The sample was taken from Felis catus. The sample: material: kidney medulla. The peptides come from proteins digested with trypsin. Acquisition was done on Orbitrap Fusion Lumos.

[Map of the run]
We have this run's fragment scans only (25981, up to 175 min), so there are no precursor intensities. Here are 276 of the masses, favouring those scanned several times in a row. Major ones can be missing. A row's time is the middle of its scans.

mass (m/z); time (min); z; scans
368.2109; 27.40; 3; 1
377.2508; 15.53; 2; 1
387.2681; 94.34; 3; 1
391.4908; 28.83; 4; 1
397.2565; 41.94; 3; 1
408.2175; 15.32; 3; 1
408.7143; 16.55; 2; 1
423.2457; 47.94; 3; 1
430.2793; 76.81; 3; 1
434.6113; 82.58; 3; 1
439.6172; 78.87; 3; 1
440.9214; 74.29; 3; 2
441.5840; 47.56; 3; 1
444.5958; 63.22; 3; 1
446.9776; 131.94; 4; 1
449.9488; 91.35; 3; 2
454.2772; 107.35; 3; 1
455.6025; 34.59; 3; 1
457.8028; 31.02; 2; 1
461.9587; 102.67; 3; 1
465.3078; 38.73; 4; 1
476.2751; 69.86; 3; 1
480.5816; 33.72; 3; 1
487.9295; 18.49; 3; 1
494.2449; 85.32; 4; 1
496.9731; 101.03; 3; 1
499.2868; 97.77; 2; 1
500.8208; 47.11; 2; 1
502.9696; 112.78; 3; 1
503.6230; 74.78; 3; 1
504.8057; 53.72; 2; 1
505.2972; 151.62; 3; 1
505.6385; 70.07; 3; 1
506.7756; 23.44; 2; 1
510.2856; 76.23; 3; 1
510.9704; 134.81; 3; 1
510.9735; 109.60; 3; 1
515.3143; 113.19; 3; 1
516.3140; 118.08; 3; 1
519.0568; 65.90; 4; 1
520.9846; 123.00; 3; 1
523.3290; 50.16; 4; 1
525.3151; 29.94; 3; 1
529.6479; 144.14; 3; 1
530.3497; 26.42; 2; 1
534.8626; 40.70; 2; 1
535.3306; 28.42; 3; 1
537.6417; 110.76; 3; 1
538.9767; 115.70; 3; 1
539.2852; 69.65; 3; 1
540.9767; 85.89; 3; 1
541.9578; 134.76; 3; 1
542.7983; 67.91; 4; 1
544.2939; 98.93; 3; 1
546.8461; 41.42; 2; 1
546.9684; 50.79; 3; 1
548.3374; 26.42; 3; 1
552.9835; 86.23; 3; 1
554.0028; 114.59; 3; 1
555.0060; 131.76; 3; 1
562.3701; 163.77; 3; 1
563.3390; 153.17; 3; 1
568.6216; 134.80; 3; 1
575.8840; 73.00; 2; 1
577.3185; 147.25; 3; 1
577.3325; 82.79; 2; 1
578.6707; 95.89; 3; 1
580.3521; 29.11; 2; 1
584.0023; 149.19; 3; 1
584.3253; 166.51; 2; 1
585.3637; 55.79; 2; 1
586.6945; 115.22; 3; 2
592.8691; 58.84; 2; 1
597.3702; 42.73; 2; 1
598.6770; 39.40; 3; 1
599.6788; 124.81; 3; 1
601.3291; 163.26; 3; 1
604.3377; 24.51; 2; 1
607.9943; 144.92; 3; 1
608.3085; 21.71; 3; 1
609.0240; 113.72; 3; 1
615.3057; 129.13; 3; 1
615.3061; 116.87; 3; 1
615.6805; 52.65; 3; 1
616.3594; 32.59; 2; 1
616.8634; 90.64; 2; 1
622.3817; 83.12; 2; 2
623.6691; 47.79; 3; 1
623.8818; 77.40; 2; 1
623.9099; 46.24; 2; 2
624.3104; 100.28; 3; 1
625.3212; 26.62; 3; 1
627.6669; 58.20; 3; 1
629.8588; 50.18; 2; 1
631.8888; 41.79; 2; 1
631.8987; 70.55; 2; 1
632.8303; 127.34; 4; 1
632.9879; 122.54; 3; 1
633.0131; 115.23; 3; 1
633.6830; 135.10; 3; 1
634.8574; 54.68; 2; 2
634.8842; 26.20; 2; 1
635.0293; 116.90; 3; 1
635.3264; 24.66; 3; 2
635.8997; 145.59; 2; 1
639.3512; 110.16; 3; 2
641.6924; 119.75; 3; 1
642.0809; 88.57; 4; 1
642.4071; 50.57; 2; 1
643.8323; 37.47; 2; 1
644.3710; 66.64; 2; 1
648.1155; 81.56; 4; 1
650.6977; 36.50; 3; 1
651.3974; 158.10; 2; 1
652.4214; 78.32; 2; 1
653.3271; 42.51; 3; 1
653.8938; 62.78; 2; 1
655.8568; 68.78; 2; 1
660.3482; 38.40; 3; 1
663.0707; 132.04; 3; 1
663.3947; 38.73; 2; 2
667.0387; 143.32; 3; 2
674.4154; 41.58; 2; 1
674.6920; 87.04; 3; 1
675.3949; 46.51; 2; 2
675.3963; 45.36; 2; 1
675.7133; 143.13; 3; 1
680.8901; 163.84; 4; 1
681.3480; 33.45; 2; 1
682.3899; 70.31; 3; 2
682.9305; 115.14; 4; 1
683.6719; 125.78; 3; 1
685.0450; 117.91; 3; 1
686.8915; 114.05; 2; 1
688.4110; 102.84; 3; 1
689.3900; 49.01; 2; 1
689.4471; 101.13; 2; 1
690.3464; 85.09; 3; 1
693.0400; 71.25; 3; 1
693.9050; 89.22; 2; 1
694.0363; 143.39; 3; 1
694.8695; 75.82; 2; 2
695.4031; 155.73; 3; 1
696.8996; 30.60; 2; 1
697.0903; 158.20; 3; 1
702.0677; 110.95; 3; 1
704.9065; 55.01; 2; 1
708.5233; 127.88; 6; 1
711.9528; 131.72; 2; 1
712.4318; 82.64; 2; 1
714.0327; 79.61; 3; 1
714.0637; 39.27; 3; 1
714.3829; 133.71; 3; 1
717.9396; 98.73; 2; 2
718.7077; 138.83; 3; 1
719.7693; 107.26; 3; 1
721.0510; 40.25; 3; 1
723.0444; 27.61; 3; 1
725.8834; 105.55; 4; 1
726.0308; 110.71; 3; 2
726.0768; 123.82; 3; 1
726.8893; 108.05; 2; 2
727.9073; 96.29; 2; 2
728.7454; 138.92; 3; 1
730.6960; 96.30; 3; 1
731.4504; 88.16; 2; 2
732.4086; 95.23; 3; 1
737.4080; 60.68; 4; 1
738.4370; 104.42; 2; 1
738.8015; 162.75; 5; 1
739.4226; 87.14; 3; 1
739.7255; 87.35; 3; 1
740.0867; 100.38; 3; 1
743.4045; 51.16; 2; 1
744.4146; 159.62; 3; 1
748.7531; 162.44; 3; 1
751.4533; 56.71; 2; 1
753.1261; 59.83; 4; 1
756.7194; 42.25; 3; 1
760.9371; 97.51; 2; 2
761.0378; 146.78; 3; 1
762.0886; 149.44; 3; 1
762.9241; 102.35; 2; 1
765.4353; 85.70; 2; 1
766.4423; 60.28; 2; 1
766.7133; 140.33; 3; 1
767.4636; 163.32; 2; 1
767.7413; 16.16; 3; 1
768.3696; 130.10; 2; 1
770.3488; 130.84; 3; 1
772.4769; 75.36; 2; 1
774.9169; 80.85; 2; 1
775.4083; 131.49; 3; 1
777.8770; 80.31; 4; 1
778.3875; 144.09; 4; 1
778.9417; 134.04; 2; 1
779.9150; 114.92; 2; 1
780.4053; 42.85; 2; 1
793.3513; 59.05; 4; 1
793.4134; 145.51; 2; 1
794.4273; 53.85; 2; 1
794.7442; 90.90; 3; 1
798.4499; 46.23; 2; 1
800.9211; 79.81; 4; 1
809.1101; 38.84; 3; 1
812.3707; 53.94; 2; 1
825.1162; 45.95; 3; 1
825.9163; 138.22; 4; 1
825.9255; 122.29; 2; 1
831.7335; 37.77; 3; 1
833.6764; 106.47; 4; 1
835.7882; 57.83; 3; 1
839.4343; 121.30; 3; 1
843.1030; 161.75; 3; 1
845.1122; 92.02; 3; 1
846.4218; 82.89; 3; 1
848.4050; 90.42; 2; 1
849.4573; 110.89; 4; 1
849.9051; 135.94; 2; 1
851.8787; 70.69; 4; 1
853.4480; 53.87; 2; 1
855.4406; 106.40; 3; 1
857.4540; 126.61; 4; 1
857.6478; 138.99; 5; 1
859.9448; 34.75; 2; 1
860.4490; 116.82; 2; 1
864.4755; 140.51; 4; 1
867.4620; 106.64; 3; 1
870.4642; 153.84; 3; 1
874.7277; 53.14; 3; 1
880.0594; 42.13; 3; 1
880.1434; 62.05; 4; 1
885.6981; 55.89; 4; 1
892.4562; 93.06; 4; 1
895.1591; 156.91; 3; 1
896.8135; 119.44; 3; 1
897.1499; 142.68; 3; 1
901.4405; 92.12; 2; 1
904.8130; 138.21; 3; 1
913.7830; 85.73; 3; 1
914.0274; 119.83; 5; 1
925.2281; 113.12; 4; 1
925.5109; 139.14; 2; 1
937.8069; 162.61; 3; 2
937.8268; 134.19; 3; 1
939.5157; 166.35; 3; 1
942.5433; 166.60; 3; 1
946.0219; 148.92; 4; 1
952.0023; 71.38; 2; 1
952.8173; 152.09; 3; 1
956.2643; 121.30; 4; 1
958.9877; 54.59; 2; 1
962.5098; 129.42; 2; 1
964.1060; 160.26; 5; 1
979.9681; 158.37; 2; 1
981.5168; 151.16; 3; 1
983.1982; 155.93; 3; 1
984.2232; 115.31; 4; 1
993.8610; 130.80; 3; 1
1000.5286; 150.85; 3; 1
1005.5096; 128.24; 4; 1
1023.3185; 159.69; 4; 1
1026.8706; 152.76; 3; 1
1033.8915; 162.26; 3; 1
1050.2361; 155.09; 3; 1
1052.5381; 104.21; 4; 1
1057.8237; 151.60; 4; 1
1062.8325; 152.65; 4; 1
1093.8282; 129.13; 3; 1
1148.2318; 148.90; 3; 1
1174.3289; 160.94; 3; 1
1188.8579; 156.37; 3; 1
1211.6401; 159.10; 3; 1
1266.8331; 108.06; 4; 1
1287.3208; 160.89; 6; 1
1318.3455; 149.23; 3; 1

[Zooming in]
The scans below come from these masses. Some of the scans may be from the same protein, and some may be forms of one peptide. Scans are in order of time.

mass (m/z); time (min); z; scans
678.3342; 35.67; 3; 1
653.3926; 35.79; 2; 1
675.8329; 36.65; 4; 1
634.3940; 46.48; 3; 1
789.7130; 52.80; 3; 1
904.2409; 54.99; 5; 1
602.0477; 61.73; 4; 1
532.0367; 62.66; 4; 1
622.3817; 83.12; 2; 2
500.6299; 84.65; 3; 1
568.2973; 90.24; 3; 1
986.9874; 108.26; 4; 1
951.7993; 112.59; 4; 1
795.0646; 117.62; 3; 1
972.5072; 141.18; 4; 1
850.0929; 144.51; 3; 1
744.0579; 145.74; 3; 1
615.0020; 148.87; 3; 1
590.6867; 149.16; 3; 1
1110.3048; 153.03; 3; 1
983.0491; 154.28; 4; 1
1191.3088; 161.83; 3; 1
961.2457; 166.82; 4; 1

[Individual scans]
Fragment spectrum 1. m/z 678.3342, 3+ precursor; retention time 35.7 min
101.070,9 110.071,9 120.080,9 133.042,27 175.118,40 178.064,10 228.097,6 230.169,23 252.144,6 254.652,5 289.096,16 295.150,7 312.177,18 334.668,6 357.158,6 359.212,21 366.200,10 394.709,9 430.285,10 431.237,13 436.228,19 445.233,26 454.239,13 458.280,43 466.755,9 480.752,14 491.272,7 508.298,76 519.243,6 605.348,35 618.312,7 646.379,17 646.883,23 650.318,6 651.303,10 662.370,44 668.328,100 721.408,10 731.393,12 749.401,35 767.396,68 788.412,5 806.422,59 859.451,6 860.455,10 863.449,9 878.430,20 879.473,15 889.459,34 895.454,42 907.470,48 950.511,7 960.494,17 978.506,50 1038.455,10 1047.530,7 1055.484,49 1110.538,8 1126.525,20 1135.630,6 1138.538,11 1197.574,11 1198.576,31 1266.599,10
Peak identities:
668.33: y5
508.30: y4
767.40: y6
806.42: b6
978.51: b8
1055.48: y8
907.47: b7
662.37: b4
458.28: b2
895.45: y7
175.12: y1
749.40: b5
605.35: b3
889.46: b7-H2O
133.04: Imm-C(cam)
230.17: tag ion
359.21: b1
878.43: y7-NH3
1126.53: y9
312.18: y2
960.49: b8-H2O
289.10: int. C(+57.02)Q
879.47: a7
731.39: b5-H2O
1138.54: b9
1038.46: y8-NH3
1266.60: b10
651.30: y5-NH3
721.41: a5
430.29: a2
120.08: Imm-F
101.07: Imm-Q
110.07: Imm-H
1110.54: a9
295.15: y2-NH3
950.51: a8
491.27: y4-NH3
357.16: int. VC(+57.02)P
334.67: y5²⁺
788.41: b6-H2O
254.65: y4²⁺
Putative peptide: (+229.16)-EVFGSGTAC(+57.02)QVC(+57.02)PVHR - very strong, 99%
Source protein: Branched-chain-amino-acid aminotransferase (BCAT2, A0ABI8AA92)

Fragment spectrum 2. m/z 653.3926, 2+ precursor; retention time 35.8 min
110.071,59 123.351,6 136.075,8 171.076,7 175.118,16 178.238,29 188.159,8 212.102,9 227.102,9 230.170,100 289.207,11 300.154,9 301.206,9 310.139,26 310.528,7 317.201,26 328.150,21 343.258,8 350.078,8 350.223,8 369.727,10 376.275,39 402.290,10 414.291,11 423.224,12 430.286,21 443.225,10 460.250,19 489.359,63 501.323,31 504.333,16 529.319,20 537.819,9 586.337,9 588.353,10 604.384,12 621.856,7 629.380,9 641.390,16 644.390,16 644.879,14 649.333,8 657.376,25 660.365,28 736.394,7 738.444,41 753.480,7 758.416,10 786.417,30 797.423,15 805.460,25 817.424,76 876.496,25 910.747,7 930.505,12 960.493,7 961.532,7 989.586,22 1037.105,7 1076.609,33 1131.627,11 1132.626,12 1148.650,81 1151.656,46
Peak identities:
230.17: tag ion
817.42: b6
489.36: y2
376.28: y1
501.32: b3
317.20: b1
805.46: y5
876.50: y6
989.59: y7
430.29: b2
644.39: prec-H2O²⁺
644.88: prec-NH3²⁺
604.38: y3
930.51: b7
289.21: a1
402.29: a2
588.35: b4
Putative peptide: (+229.16)-SLASNDLK(+229.16) - very strong, 99%
Source protein: 3-hydroxyisobutyryl-CoA hydrolase (HIBCH, A0ABI7ZCK7)

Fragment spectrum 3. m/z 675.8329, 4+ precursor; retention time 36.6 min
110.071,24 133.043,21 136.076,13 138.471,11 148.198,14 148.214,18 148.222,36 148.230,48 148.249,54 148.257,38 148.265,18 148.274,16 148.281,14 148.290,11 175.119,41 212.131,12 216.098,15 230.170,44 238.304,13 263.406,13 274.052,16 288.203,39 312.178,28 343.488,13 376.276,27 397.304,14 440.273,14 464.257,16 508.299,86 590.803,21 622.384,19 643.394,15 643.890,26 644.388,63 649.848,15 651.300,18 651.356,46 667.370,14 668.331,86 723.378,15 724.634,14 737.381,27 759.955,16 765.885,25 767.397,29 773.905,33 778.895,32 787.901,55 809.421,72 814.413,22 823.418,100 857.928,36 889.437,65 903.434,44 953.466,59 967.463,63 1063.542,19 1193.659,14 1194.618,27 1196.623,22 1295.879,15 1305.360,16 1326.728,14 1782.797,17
Relative to scan 1, the neutral mass is about 667.32 Da heavier. Recurring here: that scan's y1, y2, y4, y5 and y6.
Peak identities:
823.42: b16²⁺
508.30: y4
668.33: y5
967.46: b18²⁺
787.90: b15²⁺
903.43: b17²⁺
175.12: y1
778.90: b15-H2O²⁺
767.40: y6
312.18: y2
737.38: b14²⁺
110.07: Imm-H
814.41: b16-H2O²⁺
133.04: Imm-C(cam)
651.30: y5-NH3
723.38: b7-H2O
Putative peptide: ALDEGRVREVFGSGTAC(+57.02)QVC(+57.02)PVHR - strong, 90%
Source protein: Branched-chain-amino-acid aminotransferase (BCAT2, A0ABI8AA92)

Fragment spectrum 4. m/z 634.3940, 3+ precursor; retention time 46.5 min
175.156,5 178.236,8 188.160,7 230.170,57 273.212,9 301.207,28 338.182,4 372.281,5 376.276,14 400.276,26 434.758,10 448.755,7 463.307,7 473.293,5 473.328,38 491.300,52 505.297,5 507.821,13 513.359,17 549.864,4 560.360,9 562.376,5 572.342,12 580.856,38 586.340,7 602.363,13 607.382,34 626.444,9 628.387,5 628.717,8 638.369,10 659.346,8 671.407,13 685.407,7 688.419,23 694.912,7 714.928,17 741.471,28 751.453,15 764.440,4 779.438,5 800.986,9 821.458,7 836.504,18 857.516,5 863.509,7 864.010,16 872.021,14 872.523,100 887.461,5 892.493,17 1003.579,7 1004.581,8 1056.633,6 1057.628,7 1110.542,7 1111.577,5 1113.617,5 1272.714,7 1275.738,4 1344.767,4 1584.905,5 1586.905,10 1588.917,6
Peak identities:
230.17: tag ion
580.86: y6²⁺
473.33: y2
607.38: b7²⁺
301.21: b1
741.47: b5
400.28: b2
688.42: y4
714.93: b9²⁺
513.36: b3
751.45: y9²⁺
376.28: y1
671.41: b8²⁺
572.34: y6-NH3²⁺
638.37: y7²⁺
626.44: b4
800.99: y10²⁺
273.21: a1
560.36: y3
628.72: prec-NH3³⁺
694.91: y8²⁺
372.28: a2
628.39: prec-H2O³⁺
473.29: int. DK(+229.16)
1275.74: y7
549.86: b6²⁺
Putative peptide: (+229.16)-AVLIDK(+229.16)DQSPK(+229.16) - very strong, 99%
Source protein: 3-hydroxyisobutyryl-CoA hydrolase (HIBCH, A0ABI7ZCK7)

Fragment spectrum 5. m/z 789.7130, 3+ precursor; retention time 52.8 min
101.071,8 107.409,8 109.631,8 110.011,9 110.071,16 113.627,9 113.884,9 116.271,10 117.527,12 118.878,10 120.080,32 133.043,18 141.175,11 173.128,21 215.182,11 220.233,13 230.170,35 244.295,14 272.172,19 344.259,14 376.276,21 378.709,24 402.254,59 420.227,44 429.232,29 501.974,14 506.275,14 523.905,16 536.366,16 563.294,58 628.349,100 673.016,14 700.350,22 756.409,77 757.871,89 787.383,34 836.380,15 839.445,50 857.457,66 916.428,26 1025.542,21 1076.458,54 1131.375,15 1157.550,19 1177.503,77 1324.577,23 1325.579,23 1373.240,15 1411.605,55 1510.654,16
Peak identities:
628.35: b4
756.41: b5
1177.50: y10
857.46: b6
402.25: b2
563.29: y5
1411.61: y12
1076.46: y9
839.45: b6-H2O
230.17: tag ion
787.38: y7
120.08: Imm-F
916.43: y8
1325.58: y11 13C
1324.58: y11
700.35: y6
1025.54: b8-H2O
272.17: y2
133.04: Imm-C(cam)
110.07: Imm-H
506.28: y4
101.07: Imm-Q
Putative peptide: (+229.16)-ATPEQTVSFTC(+57.02)ESHGFSPR - very strong, 99%
Source protein: Ig-like domain-containing protein (SIRPA, A0ABI8ALJ4)

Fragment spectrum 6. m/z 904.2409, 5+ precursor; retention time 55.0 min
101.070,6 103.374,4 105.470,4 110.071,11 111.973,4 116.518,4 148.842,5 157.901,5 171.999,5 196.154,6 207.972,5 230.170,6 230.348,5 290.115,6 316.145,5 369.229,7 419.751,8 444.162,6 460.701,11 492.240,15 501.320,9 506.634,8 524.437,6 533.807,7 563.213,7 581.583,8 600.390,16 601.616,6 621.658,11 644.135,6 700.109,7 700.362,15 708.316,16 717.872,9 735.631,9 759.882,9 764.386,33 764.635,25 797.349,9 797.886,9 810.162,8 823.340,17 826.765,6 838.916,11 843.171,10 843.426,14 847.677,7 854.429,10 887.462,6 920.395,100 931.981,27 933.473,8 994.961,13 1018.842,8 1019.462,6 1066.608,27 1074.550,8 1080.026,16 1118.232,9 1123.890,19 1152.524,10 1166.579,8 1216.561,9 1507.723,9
Peak identities:
920.40: y8
1066.61: b8
931.98: b15²⁺
1123.89: b29³⁺
823.34: y7
708.32: y6
600.39: b4
492.24: y4
460.70: y8²⁺
621.66: b15³⁺
110.07: Imm-H
854.43: b21³⁺
501.32: b3
419.75: b6²⁺
1166.58: b30³⁺
1018.84: b26³⁺
369.23: b5²⁺
533.81: b8²⁺
1019.46: y9
887.46: b22³⁺
230.17: tag ion
101.07: Imm-Q
Putative peptide: (+229.16)-TVAVHTLDPENRGQN(+0.98)GVQREEVHAADLSDQVPDTDSETR isolated at M+1 - moderate, 80%; alternatively (+229.16)-TVAVHTLDPEN(+0.98)RGQNGVQREEVHAADLSDQVPDTDSETR isolated at M+1 - very weak, 5%
Source protein: Complement C3 (C3, A0ABI8ASK7)

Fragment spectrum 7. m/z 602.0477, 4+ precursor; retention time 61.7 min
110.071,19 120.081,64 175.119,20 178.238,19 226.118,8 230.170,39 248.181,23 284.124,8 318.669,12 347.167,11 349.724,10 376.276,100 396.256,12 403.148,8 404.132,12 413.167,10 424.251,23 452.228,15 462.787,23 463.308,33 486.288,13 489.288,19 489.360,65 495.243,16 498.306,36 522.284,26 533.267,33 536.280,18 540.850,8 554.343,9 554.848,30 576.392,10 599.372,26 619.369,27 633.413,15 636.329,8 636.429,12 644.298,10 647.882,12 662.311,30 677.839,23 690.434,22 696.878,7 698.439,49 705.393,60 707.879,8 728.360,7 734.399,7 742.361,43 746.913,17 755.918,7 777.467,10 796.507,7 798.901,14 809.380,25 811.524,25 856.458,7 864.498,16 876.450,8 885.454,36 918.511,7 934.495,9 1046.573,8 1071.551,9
Peak identities:
120.08: Imm-F
742.36: b12²⁺
230.17: tag ion
533.27: y5
662.31: y6
809.38: y7
424.25: b2
677.84: b11²⁺
175.12: y1
110.07: Imm-H
536.28: b8²⁺
495.24: b12³⁺
452.23: b11³⁺
798.90: b13²⁺
396.26: a2
318.67: b4²⁺
347.17: y3
413.17: int. PADE
644.30: y6-H2O
934.50: b7
1071.55: b8
636.33: b4
284.12: int. PAD
Putative peptide: (+229.16)-GHPDLQGHPADEIFESVGDR - very strong, 99%
Source protein: L-type lectin-like domain-containing protein (LMAN1, A0ABI7XWC2)

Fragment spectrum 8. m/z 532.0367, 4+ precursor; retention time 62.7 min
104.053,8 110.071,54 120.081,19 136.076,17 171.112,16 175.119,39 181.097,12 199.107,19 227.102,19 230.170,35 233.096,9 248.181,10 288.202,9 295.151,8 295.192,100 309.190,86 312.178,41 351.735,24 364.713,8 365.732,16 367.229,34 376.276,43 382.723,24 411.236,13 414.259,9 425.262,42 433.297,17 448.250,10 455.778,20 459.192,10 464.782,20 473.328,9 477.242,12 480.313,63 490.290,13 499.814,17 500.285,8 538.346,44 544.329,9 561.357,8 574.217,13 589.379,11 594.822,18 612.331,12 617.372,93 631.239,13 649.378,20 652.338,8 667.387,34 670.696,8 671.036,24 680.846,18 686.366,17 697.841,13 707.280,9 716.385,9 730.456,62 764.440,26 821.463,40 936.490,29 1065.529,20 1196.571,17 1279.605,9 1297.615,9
Peak identities:
617.37: b3
309.19: b3²⁺
480.31: b2
730.46: b4
110.07: Imm-H
538.35: y4
425.26: y3
312.18: y2
821.46: y7
175.12: y1
230.17: tag ion
367.23: b1
667.39: y5
936.49: y8
764.44: y6
382.72: y6²⁺
1065.53: y9
649.38: y5-H2O
455.78: b6-H2O²⁺
464.78: b6²⁺
227.10: int. PE
199.11: int. PT
680.85: b10²⁺
594.82: b8²⁺
1196.57: y10
171.11: int. PT-CO
365.73: b4²⁺
574.22: int. PTMEN(+0.98)
411.24: y7²⁺
697.84: y12²⁺
631.24: int. PTMEN(+0.98)G
181.10: int. PT-H2O
589.38: a3
459.19: int. PTME
1279.61: y11-H2O
414.26: b5²⁺
1297.62: y11
233.10: int. TM
295.15: y2-NH3
652.34: b9²⁺
104.05: Imm-M
Putative peptide: (+229.16)-HLHIPTMEN(+0.98)GPELIHR isolated at M+1 - strong, 90%
Source protein: Branched-chain-amino-acid aminotransferase (BCAT2, A0ABI8AA92)

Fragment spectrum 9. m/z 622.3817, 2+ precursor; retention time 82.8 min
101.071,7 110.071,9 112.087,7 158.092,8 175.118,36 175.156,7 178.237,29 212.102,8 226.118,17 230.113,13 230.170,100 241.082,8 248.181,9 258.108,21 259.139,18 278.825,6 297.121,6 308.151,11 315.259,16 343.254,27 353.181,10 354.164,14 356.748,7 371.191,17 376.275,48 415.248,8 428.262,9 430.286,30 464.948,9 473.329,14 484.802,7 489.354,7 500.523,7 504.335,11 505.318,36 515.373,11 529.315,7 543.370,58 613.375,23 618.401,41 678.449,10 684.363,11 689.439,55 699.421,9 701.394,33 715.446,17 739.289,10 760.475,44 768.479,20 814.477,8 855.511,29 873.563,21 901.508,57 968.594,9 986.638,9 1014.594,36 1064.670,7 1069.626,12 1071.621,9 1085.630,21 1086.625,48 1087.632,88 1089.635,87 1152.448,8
Peak identities:
230.17: tag ion
543.37: b3
901.51: y8
175.12: y1
701.39: y6
430.29: b2
855.51: b6
343.25: b1
613.38: prec-H2O²⁺
768.48: b5
259.14: y2-NH3
315.26: a1
684.36: y6-NH3
515.37: a3
968.59: b7
814.48: y7
158.09: y1-NH3
112.09: Imm-R-NH3
101.07: Imm-Q
Putative peptide: (+229.16)-ISLPQSLTR - very strong, 99%
Source protein: Complement C3 (C3, A0ABI8ASK7)

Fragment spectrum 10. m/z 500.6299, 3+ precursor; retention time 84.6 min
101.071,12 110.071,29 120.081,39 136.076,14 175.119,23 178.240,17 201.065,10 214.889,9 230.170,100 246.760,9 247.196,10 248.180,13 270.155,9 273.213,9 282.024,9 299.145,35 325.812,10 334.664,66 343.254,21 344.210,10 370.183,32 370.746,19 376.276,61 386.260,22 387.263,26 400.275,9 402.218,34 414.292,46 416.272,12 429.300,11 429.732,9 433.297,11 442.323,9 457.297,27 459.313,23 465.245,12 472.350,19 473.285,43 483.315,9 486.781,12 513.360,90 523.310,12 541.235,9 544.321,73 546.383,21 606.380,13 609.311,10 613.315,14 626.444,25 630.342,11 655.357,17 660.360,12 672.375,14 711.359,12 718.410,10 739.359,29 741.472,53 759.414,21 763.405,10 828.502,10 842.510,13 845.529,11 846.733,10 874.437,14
Peak identities:
230.17: tag ion
513.36: b3
544.32: y5
741.47: b5
414.29: b2
473.29: y4
626.44: b4
175.12: y1
759.41: y7
343.25: b1
655.36: y6-NH3
672.38: y6
874.44: y8
101.07: Imm-Q
828.50: b6
Putative peptide: (+229.16)-LAVLDSQAGQIR - very strong, 99%
Source protein: PH domain-containing protein (PHLDB1, A0ABI8A001)

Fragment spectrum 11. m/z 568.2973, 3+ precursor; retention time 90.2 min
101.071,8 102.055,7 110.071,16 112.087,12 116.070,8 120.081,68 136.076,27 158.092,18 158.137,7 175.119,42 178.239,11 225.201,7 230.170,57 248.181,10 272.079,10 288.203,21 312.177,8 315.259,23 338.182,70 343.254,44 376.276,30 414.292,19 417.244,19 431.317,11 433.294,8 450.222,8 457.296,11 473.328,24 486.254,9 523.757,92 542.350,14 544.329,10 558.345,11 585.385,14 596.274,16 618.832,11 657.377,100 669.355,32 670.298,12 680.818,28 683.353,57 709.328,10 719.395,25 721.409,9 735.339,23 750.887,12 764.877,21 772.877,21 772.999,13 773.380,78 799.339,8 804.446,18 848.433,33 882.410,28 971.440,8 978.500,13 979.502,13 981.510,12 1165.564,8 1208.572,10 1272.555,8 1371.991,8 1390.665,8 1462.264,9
Peak identities:
657.38: b4
523.76: y7²⁺
338.18: y2
120.08: Imm-F
230.17: tag ion
683.35: b9²⁺
343.25: b1
175.12: y1
882.41: y6-NH3
680.82: y10²⁺
136.08: Imm-Y
315.26: a1
735.34: y5-NH3
414.29: b2
158.09: y1-NH3
804.45: b5
596.27: y4
542.35: b3
112.09: Imm-R-NH3
618.83: b8²⁺
101.07: Imm-Q
1272.56: y9-NH3
450.22: y6²⁺
102.06: Imm-E
Putative peptide: (+229.16)-IAQDFFREEYR - very strong, 99%
Source protein: 3-hydroxyisobutyryl-CoA hydrolase (HIBCH, A0ABI7ZCK7)

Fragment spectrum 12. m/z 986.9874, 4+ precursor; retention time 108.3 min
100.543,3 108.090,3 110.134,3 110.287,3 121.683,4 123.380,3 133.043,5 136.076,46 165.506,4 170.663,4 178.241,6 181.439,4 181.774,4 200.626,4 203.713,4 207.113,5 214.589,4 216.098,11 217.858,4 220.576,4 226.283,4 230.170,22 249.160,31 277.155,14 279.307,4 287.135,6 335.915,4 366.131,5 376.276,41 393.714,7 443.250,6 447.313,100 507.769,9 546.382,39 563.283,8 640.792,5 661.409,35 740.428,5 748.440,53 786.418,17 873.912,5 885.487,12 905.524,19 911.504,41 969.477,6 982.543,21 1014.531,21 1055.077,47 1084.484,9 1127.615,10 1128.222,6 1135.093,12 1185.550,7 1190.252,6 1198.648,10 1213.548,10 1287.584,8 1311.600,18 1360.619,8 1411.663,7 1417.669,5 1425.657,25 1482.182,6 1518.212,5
Peak identities:
447.31: y2
748.44: y5
1055.08: y15²⁺
136.08: Imm-Y
911.50: y6
376.28: y1
546.38: y3
661.41: y4
249.16: a2
1425.66: b22²⁺
230.17: tag ion
982.54: y7
905.52: y12²⁺
1311.60: b20²⁺
786.42: int. PSDK(+229.16)E
277.16: b2
1135.09: y16²⁺
885.49: int. PSDK(+229.16)EV
216.10: int. TN
1213.55: b10
1360.62: b11
563.28: b5
1185.55: a10
1128.22: y25³⁺
969.48: b8
287.14: int. TNA
133.04: Imm-C(cam)
366.13: int. YSD
Putative peptide: YLTNAYSRDEFTNTC(+57.02)PSDK(+229.16)EVEIAYSDVAK(+229.16) - very strong, 99%
Source protein: Chloride intracellular channel protein (CLIC4, A0ABI8AD37)

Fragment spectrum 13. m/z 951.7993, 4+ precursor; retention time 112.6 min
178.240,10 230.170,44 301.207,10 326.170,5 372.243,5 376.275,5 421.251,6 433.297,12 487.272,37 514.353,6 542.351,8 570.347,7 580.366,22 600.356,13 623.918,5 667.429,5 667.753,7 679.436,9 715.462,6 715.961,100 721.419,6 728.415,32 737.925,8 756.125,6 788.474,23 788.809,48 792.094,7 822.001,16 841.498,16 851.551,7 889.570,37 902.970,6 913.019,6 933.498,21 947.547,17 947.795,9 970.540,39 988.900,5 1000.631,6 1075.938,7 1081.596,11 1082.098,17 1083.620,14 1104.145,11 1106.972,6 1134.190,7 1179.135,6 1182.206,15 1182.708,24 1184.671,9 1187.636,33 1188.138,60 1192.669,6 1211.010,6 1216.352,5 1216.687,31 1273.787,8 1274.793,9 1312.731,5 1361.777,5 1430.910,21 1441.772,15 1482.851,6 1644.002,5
Peak identities:
715.96: y9²⁺
1188.14: b17²⁺ 13C
788.81: y15³⁺ 13C
230.17: tag ion
970.54: b7
889.57: y6
487.27: b3
1187.64: b17²⁺
728.42: b5
1182.71: y15²⁺ 13C
788.47: y15³⁺
580.37: y3
933.50: int. PHEK(+229.16)PD
1430.91: y9
1082.10: b15²⁺ 13C
947.55: prec-NH3⁴⁺
822.00: y11²⁺
841.50: b6
1441.77: b11
1182.21: y15²⁺
1083.62: b8
600.36: b4
433.30: y2
1081.60: b15²⁺
301.21: b1
1184.67: b9
947.80: prec-NH3⁴⁺ 13C
679.44: y4
542.35: int. PSK(+229.16)
851.55: int. PSK(+229.16)PLV
570.35: int. K(+229.16)PD
792.09: b17³⁺
721.42: int. PHEK(+229.16)
1000.63: y12²⁺
756.13: y14³⁺
902.97: b14²⁺
372.24: b2
376.28: y1
667.43: y8²⁺
623.92: y7²⁺
1312.73: b10
Putative peptide: (+229.16)-AADLQLEITQEPHEK(+229.16)PDPSK(+229.16)PLVFGK(+229.16) - very strong, 99%
Source protein: Branched-chain-amino-acid aminotransferase (BCAT2, A0ABI8AA92)

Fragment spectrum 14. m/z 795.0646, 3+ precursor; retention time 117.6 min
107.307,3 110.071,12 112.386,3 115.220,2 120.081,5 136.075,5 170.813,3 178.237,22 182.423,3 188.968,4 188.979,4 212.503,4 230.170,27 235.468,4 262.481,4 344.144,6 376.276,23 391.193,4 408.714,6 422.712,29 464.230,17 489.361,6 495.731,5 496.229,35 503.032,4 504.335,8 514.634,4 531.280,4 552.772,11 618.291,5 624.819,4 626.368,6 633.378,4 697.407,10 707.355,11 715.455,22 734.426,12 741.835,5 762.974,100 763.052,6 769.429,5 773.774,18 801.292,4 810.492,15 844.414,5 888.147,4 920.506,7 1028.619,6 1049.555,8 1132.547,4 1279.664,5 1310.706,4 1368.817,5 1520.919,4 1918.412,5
Peak identities:
496.23: b6²⁺
422.71: b5²⁺
230.17: tag ion
376.28: y1
734.43: y4
110.07: Imm-H
707.36: b4
552.77: b7²⁺
504.34: y2
1049.56: y6
920.51: y5
618.29: b8²⁺
120.08: Imm-F
1279.66: y8
844.41: b5
633.38: y3
Putative peptide: (+229.16)-NFTDHM(+15.99)LMVEWTEQK(+229.16) - very strong, 99%
Source protein: Branched-chain-amino-acid aminotransferase (BCAT2, A0ABI8AA92)

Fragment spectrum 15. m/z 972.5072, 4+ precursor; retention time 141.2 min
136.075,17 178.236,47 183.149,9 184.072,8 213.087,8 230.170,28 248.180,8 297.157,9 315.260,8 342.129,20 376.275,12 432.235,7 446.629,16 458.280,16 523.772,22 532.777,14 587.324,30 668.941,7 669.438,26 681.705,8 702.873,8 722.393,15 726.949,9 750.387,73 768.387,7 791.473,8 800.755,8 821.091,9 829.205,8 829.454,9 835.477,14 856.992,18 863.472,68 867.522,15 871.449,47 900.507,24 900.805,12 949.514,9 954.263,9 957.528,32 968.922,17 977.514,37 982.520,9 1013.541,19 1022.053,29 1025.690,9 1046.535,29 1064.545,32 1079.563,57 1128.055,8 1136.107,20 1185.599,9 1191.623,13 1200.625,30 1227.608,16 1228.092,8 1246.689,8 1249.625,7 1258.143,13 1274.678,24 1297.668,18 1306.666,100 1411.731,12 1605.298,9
Peak identities:
1306.67: y18²⁺
750.39: b4
863.47: b5
1079.56: y14²⁺
871.45: y18³⁺
977.51: b6
957.53: y12²⁺
1064.55: b7
587.32: b3
1200.63: y16²⁺
1022.05: y13²⁺
1046.54: b7-H2O
230.17: tag ion
669.44: y7²⁺
900.51: y11²⁺
1274.68: b9
342.13: int. PDE
1136.11: y15²⁺
1013.54: y13-NH3²⁺
856.99: y10²⁺
1297.67: y18-H2O²⁺
136.08: Imm-Y
458.28: b2
446.63: y7³⁺
867.52: y5
722.39: a4
835.48: a5
1258.14: y17²⁺
1191.62: y16-H2O²⁺
1411.73: y20²⁺
376.28: y1
726.95: y8²⁺
949.51: a6
800.76: y16³⁺
213.09: int. PD
681.71: y13³⁺
1246.69: a9
315.26: a1
791.47: y9²⁺
1249.63: y17-NH3²⁺
Putative peptide: (+229.16)-LDEYLNSPLPDEIDENSMEDIK(+229.16)FSTRK(+229.16) isolated at M+1 - very strong, 99%
Source protein: Chloride intracellular channel protein (CLIC4, A0ABI8AD37)

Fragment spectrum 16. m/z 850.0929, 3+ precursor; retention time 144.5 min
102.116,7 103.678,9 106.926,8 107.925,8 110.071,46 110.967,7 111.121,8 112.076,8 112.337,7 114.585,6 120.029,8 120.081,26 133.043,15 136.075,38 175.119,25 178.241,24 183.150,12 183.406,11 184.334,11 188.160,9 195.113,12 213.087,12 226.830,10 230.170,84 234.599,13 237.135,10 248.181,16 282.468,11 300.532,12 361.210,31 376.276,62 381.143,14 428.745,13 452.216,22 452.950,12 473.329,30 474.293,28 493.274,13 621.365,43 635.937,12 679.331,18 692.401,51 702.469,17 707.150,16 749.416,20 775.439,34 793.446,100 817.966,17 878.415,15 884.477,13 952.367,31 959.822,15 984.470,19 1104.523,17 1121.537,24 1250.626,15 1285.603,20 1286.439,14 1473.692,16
Peak identities:
793.45: b5
230.17: tag ion
692.40: b4
110.07: Imm-H
621.37: b3
136.08: Imm-Y
775.44: b5-H2O
361.21: b1
474.29: b2
120.08: Imm-F
175.12: y1
1121.54: y9
679.33: y5
Putative peptide: (+229.16)-MLFATPPSSTYEEALGYFHR isolated at M+2 - strong, 90%
Source protein: Regulator of microtubule dynamics protein 1 (RMDN1, A0ABI7YKP8)

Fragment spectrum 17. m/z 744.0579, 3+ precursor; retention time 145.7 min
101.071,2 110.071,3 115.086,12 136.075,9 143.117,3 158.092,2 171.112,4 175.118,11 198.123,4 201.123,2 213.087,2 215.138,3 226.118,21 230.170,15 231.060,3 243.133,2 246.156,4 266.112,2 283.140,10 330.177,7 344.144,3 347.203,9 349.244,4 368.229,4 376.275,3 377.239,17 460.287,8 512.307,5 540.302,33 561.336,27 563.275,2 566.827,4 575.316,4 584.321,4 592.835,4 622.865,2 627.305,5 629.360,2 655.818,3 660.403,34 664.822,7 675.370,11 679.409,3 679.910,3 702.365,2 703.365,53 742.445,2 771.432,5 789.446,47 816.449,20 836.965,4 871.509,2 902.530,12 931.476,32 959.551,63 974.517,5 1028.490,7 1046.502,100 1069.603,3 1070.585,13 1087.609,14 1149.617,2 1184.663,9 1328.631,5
Peak identities:
1046.50: b6
959.55: y9
703.37: b3
789.45: y7
660.40: y6
540.30: b2
931.48: b5
561.34: y5
226.12: int. PQ
816.45: b4
377.24: b1
230.17: tag ion
1087.61: y10
1070.59: y10-NH3
902.53: y8
675.37: a3
175.12: y1
283.14: int. PQG
1184.66: y11
347.20: y3
136.08: Imm-Y
460.29: y4
1028.49: b6-H2O
330.18: y3-NH3
771.43: y7-H2O
512.31: a2
1328.63: b9
171.11: int. GL
246.16: y2
592.84: y11²⁺
349.24: a1
584.32: y11-NH3²⁺
198.12: int. PQ-CO
143.12: int. GL-CO
1069.60: y10-H2O
231.06: int. DD
344.14: int. IDD
215.14: int. TI
213.09: int. DP
158.09: y1-NH3
101.07: Imm-Q
201.12: int. VT
243.13: int. LE
Putative peptide: (+229.16)-FYYIDDPQGLEVTITAR - very strong, 99%
Source protein: Complement C3 (C3, A0ABI8ASK7)

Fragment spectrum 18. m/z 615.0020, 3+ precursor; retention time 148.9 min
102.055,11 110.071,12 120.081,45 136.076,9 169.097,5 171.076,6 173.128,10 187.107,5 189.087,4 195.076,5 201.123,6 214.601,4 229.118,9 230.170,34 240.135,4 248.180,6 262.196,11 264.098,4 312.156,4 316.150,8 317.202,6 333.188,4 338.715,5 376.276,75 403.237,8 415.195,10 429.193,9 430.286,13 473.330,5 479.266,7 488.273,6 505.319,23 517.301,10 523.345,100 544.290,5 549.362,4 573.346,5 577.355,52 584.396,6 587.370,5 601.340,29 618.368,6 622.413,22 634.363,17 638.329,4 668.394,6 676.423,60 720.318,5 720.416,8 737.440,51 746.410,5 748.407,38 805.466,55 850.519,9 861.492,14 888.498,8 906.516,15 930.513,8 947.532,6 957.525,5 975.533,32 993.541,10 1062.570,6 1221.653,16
Peak identities:
376.28: y1
120.08: Imm-F
748.41: b4
230.17: tag ion
601.34: b3
505.32: y2
634.36: y3
861.49: b5
102.06: Imm-E
930.51: b6-H2O
720.42: a4
1062.57: b7
573.35: a3
Putative peptide: (+229.16)-IEEFLSNFEEK(+229.16) - very strong, 99%
Source protein: Nardilysin convertase (NRDC, A0ABI7Y192)
Further peaks fit a co-eluting peptide: (+229.16)-SLFVETSLDVFK(+229.16), 3+, precursor 615.02. Ions: b2 430.29, y2 523.35, b3 577.36, y3 622.41, b4 676.42, y4 737.44, b5 805.47, y5 850.52, b6 906.52, b7 993.54, b9 1221.65

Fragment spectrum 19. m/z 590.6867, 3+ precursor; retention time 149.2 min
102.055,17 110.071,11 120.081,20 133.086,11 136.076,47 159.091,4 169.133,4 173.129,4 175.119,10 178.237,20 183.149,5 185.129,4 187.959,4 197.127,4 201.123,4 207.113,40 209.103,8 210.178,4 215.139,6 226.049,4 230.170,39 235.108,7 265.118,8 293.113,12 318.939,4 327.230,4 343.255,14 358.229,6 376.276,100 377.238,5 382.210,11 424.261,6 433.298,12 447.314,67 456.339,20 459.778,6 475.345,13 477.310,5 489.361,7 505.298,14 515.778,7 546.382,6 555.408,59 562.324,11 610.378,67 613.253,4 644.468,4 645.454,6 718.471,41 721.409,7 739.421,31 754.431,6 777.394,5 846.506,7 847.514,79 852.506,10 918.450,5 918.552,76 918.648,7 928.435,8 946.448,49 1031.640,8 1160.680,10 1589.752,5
Peak identities:
376.28: y1
847.51: b5
918.55: b6
610.38: y3
447.31: y2
555.41: b3
136.08: Imm-Y
718.47: b4
207.11: int. YA-CO
230.17: tag ion
739.42: y4
456.34: b2
102.06: Imm-E
343.26: b1
293.11: int. YE
852.51: y5
1160.68: b8
265.12: int. YE-CO
1031.64: b7
235.11: int. YA
721.41: y4-H2O
185.13: int. AL
Putative peptide: (+229.16)-LLVYEALEYAK(+229.16) - very strong, 99%
Source protein: Regulator of microtubule dynamics protein 1 (RMDN1, A0ABI7YKP8)

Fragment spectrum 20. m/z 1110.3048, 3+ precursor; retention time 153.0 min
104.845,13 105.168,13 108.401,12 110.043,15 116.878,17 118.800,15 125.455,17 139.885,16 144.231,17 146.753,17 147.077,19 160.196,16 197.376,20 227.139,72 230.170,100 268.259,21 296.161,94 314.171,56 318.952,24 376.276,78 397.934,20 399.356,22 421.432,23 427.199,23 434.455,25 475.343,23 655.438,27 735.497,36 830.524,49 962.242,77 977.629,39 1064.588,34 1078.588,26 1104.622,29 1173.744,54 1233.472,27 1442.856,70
Peak identities:
230.17: tag ion
296.16: b3-H2O
376.28: y1
227.14: b2
1442.86: y19²⁺
314.17: b3
1173.74: y8
830.52: y10²⁺
977.63: y6
735.50: y4
1104.62: prec-NH3³⁺
1078.59: b15²⁺
475.34: y2
427.20: b4-H2O
Putative peptide: (+42.01)-ALSMPLNGLK(+229.16)EEDK(+229.16)EPVIELFVK(+229.16) - strong, 90%
Source protein: Chloride intracellular channel protein (CLIC4, A0ABI8AD37)

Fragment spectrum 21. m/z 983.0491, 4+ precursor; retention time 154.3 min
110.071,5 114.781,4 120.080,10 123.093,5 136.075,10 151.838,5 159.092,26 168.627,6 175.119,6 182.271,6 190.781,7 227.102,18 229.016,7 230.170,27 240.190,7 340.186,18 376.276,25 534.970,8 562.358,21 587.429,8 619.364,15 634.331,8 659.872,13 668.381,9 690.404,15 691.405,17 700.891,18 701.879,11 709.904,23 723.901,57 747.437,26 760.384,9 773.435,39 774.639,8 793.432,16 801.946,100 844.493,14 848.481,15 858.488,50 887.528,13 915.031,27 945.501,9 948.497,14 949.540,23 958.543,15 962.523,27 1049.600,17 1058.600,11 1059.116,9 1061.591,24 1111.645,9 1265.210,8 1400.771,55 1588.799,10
Peak identities:
801.95: b11²⁺
723.90: b9²⁺
1400.77: y10
858.49: b12²⁺
773.44: b10²⁺
962.52: y6
915.03: b13²⁺
230.17: tag ion
159.09: Imm-W
747.44: y4
376.28: y1
1061.59: y7
949.54: b14-H2O²⁺
562.36: y2
700.89: y10²⁺
227.10: int. PE
340.19: int. IPE
1049.60: b16-H2O²⁺
793.43: b11-NH3²⁺
848.48: y5
958.54: b14²⁺
659.87: b8²⁺
1058.60: b16²⁺
945.50: y6-NH3
587.43: b1
1265.21: b19²⁺
Putative peptide: (+229.16)-K(+229.16)DSLSSQNQVGILSLSWNIPELVNTGQWK(+229.16) - very strong, 99%
Source protein: Complement C3 (C3, A0ABI8ASK7)

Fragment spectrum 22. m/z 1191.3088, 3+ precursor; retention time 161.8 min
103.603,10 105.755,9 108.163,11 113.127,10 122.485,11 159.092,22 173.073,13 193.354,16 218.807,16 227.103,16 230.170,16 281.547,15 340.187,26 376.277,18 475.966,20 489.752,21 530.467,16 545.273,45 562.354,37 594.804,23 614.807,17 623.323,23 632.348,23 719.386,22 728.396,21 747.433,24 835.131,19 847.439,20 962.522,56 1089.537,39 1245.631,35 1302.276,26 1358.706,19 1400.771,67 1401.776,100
Relative to scan 21, this peptide measures about 357.26 Da lighter. Shared peaks include that scan's y1, y2, y4, y6 and y10.
Peak identities:
1401.78: y10 13C
1400.77: y10
962.52: y6
1089.54: b8
562.35: y2
1245.63: b10
340.19: int. IPE
747.43: y4
632.35: b4
159.09: Imm-W
719.39: b5
847.44: b6
1358.71: b11
376.28: y1
227.10: int. PE
230.17: tag ion
Putative peptide: (+229.16)-DSLSSQNQVGILSLSWNIPELVNTGQWK(+229.16) - strong, 90%
Source protein: Complement C3 (C3, A0ABI8ASK7)

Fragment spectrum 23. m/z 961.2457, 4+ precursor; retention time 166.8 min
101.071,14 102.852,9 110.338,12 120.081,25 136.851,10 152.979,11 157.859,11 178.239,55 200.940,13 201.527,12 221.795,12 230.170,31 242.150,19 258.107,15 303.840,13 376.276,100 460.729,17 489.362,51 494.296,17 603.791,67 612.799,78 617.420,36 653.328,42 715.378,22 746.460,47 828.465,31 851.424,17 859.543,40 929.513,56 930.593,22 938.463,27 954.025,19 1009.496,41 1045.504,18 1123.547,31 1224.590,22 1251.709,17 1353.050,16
Peak identities:
376.28: y1
489.36: y2
746.46: y4
1009.50: b7
859.54: y5
617.42: y3
1123.55: b8
230.17: tag ion
938.46: b6
120.08: Imm-F
930.59: y6
1224.59: b9
242.15: int. QI
954.03: y15²⁺
851.42: b5
1251.71: y9
258.11: int. EQ
101.07: Imm-Q
Putative peptide: (+229.16)-INSC(+57.02)FSANTVEQIIENLQQDGSSFALEQLK(+229.16) - strong, 90%
Source protein: 3-hydroxyisobutyryl-CoA hydrolase (HIBCH, A0ABI7ZCK7)

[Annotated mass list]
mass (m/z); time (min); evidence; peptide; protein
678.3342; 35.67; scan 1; (+229.16)-EVFGSGTAC(+57.02)QVC(+57.02)PVHR; BCAT2
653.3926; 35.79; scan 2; (+229.16)-SLASNDLK(+229.16); HIBCH
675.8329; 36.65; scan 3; ALDEGRVREVFGSGTAC(+57.02)QVC(+57.02)PVHR; BCAT2
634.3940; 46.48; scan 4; (+229.16)-AVLIDK(+229.16)DQSPK(+229.16); HIBCH
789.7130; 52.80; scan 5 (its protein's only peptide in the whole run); (+229.16)-ATPEQTVSFTC(+57.02)ESHGFSPR; SIRPA (rests on one peptide)
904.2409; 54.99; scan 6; (+229.16)-TVAVHTLDPENRGQN(+0.98)GVQREEVHAADLSDQVPDTDSETR isolated at M+1 (uncertain); Complement C3 (A0ABI8ASK7)
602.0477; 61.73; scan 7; (+229.16)-GHPDLQGHPADEIFESVGDR; LMAN1
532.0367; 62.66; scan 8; (+229.16)-HLHIPTMEN(+0.98)GPELIHR isolated at M+1; BCAT2
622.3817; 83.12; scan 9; (+229.16)-ISLPQSLTR; Complement C3 (A0ABI8ASK7)
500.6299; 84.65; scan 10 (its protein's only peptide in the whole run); (+229.16)-LAVLDSQAGQIR; PHLDB1 (rests on one peptide)
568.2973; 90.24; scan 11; (+229.16)-IAQDFFREEYR; HIBCH
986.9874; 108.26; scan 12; YLTNAYSRDEFTNTC(+57.02)PSDK(+229.16)EVEIAYSDVAK(+229.16); CLIC4
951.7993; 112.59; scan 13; (+229.16)-AADLQLEITQEPHEK(+229.16)PDPSK(+229.16)PLVFGK(+229.16); BCAT2
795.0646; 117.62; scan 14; (+229.16)-NFTDHM(+15.99)LMVEWTEQK(+229.16); BCAT2
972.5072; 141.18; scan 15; (+229.16)-LDEYLNSPLPDEIDENSMEDIK(+229.16)FSTRK(+229.16) isolated at M+1; CLIC4
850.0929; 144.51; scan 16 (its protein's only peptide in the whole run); (+229.16)-MLFATPPSSTYEEALGYFHR isolated at M+2; RMDN1 (rests on one peptide)
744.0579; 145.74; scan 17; (+229.16)-FYYIDDPQGLEVTITAR; Complement C3 (A0ABI8ASK7)
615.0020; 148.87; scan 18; (+229.16)-IEEFLSNFEEK(+229.16); NRDC
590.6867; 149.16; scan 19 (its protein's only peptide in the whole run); (+229.16)-LLVYEALEYAK(+229.16); RMDN1 (rests on one peptide)
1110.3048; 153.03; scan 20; (+42.01)-ALSMPLNGLK(+229.16)EEDK(+229.16)EPVIELFVK(+229.16); CLIC4
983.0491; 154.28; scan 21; (+229.16)-K(+229.16)DSLSSQNQVGILSLSWNIPELVNTGQWK(+229.16); Complement C3 (A0ABI8ASK7)
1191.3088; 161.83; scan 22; (+229.16)-DSLSSQNQVGILSLSWNIPELVNTGQWK(+229.16); Complement C3 (A0ABI8ASK7)
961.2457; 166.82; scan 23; (+229.16)-INSC(+57.02)FSANTVEQIIENLQQDGSSFALEQLK(+229.16); HIBCH

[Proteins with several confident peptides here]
- Scans 1, 3, 8, 13 and 14: 5 peptides of Branched-chain-amino-acid aminotransferase (BCAT2, A0ABI8AA92). These scans cover residues 53-93, 346-369 and 376-391 of its 412 residues.
- Scans 2, 4, 11 and 23: 4 peptides of 3-hydroxyisobutyryl-CoA hydrolase (HIBCH, A0ABI7ZCK7). These scans cover residues 113-123, 300-329, 380-390 and 410-417 of its 418 residues.
- Scans 6, 9, 17, 21 and 22: 5 peptides of Complement C3 (C3, A0ABI8ASK7). These scans cover residues 177-205, 242-258, 282-290 and 942-980 of its 1741 residues.
- Scans 12, 15 and 20: 3 peptides of Chloride intracellular channel protein (CLIC4, A0ABI8AD37). These scans cover residues 2-24, 151-177 and 220-249 of its 253 residues.
- Scans 16 and 19: 2 peptides of Regulator of microtubule dynamics protein 1 (RMDN1, A0ABI7YKP8). These scans cover residues 144-154 and 234-253 of its 317 residues.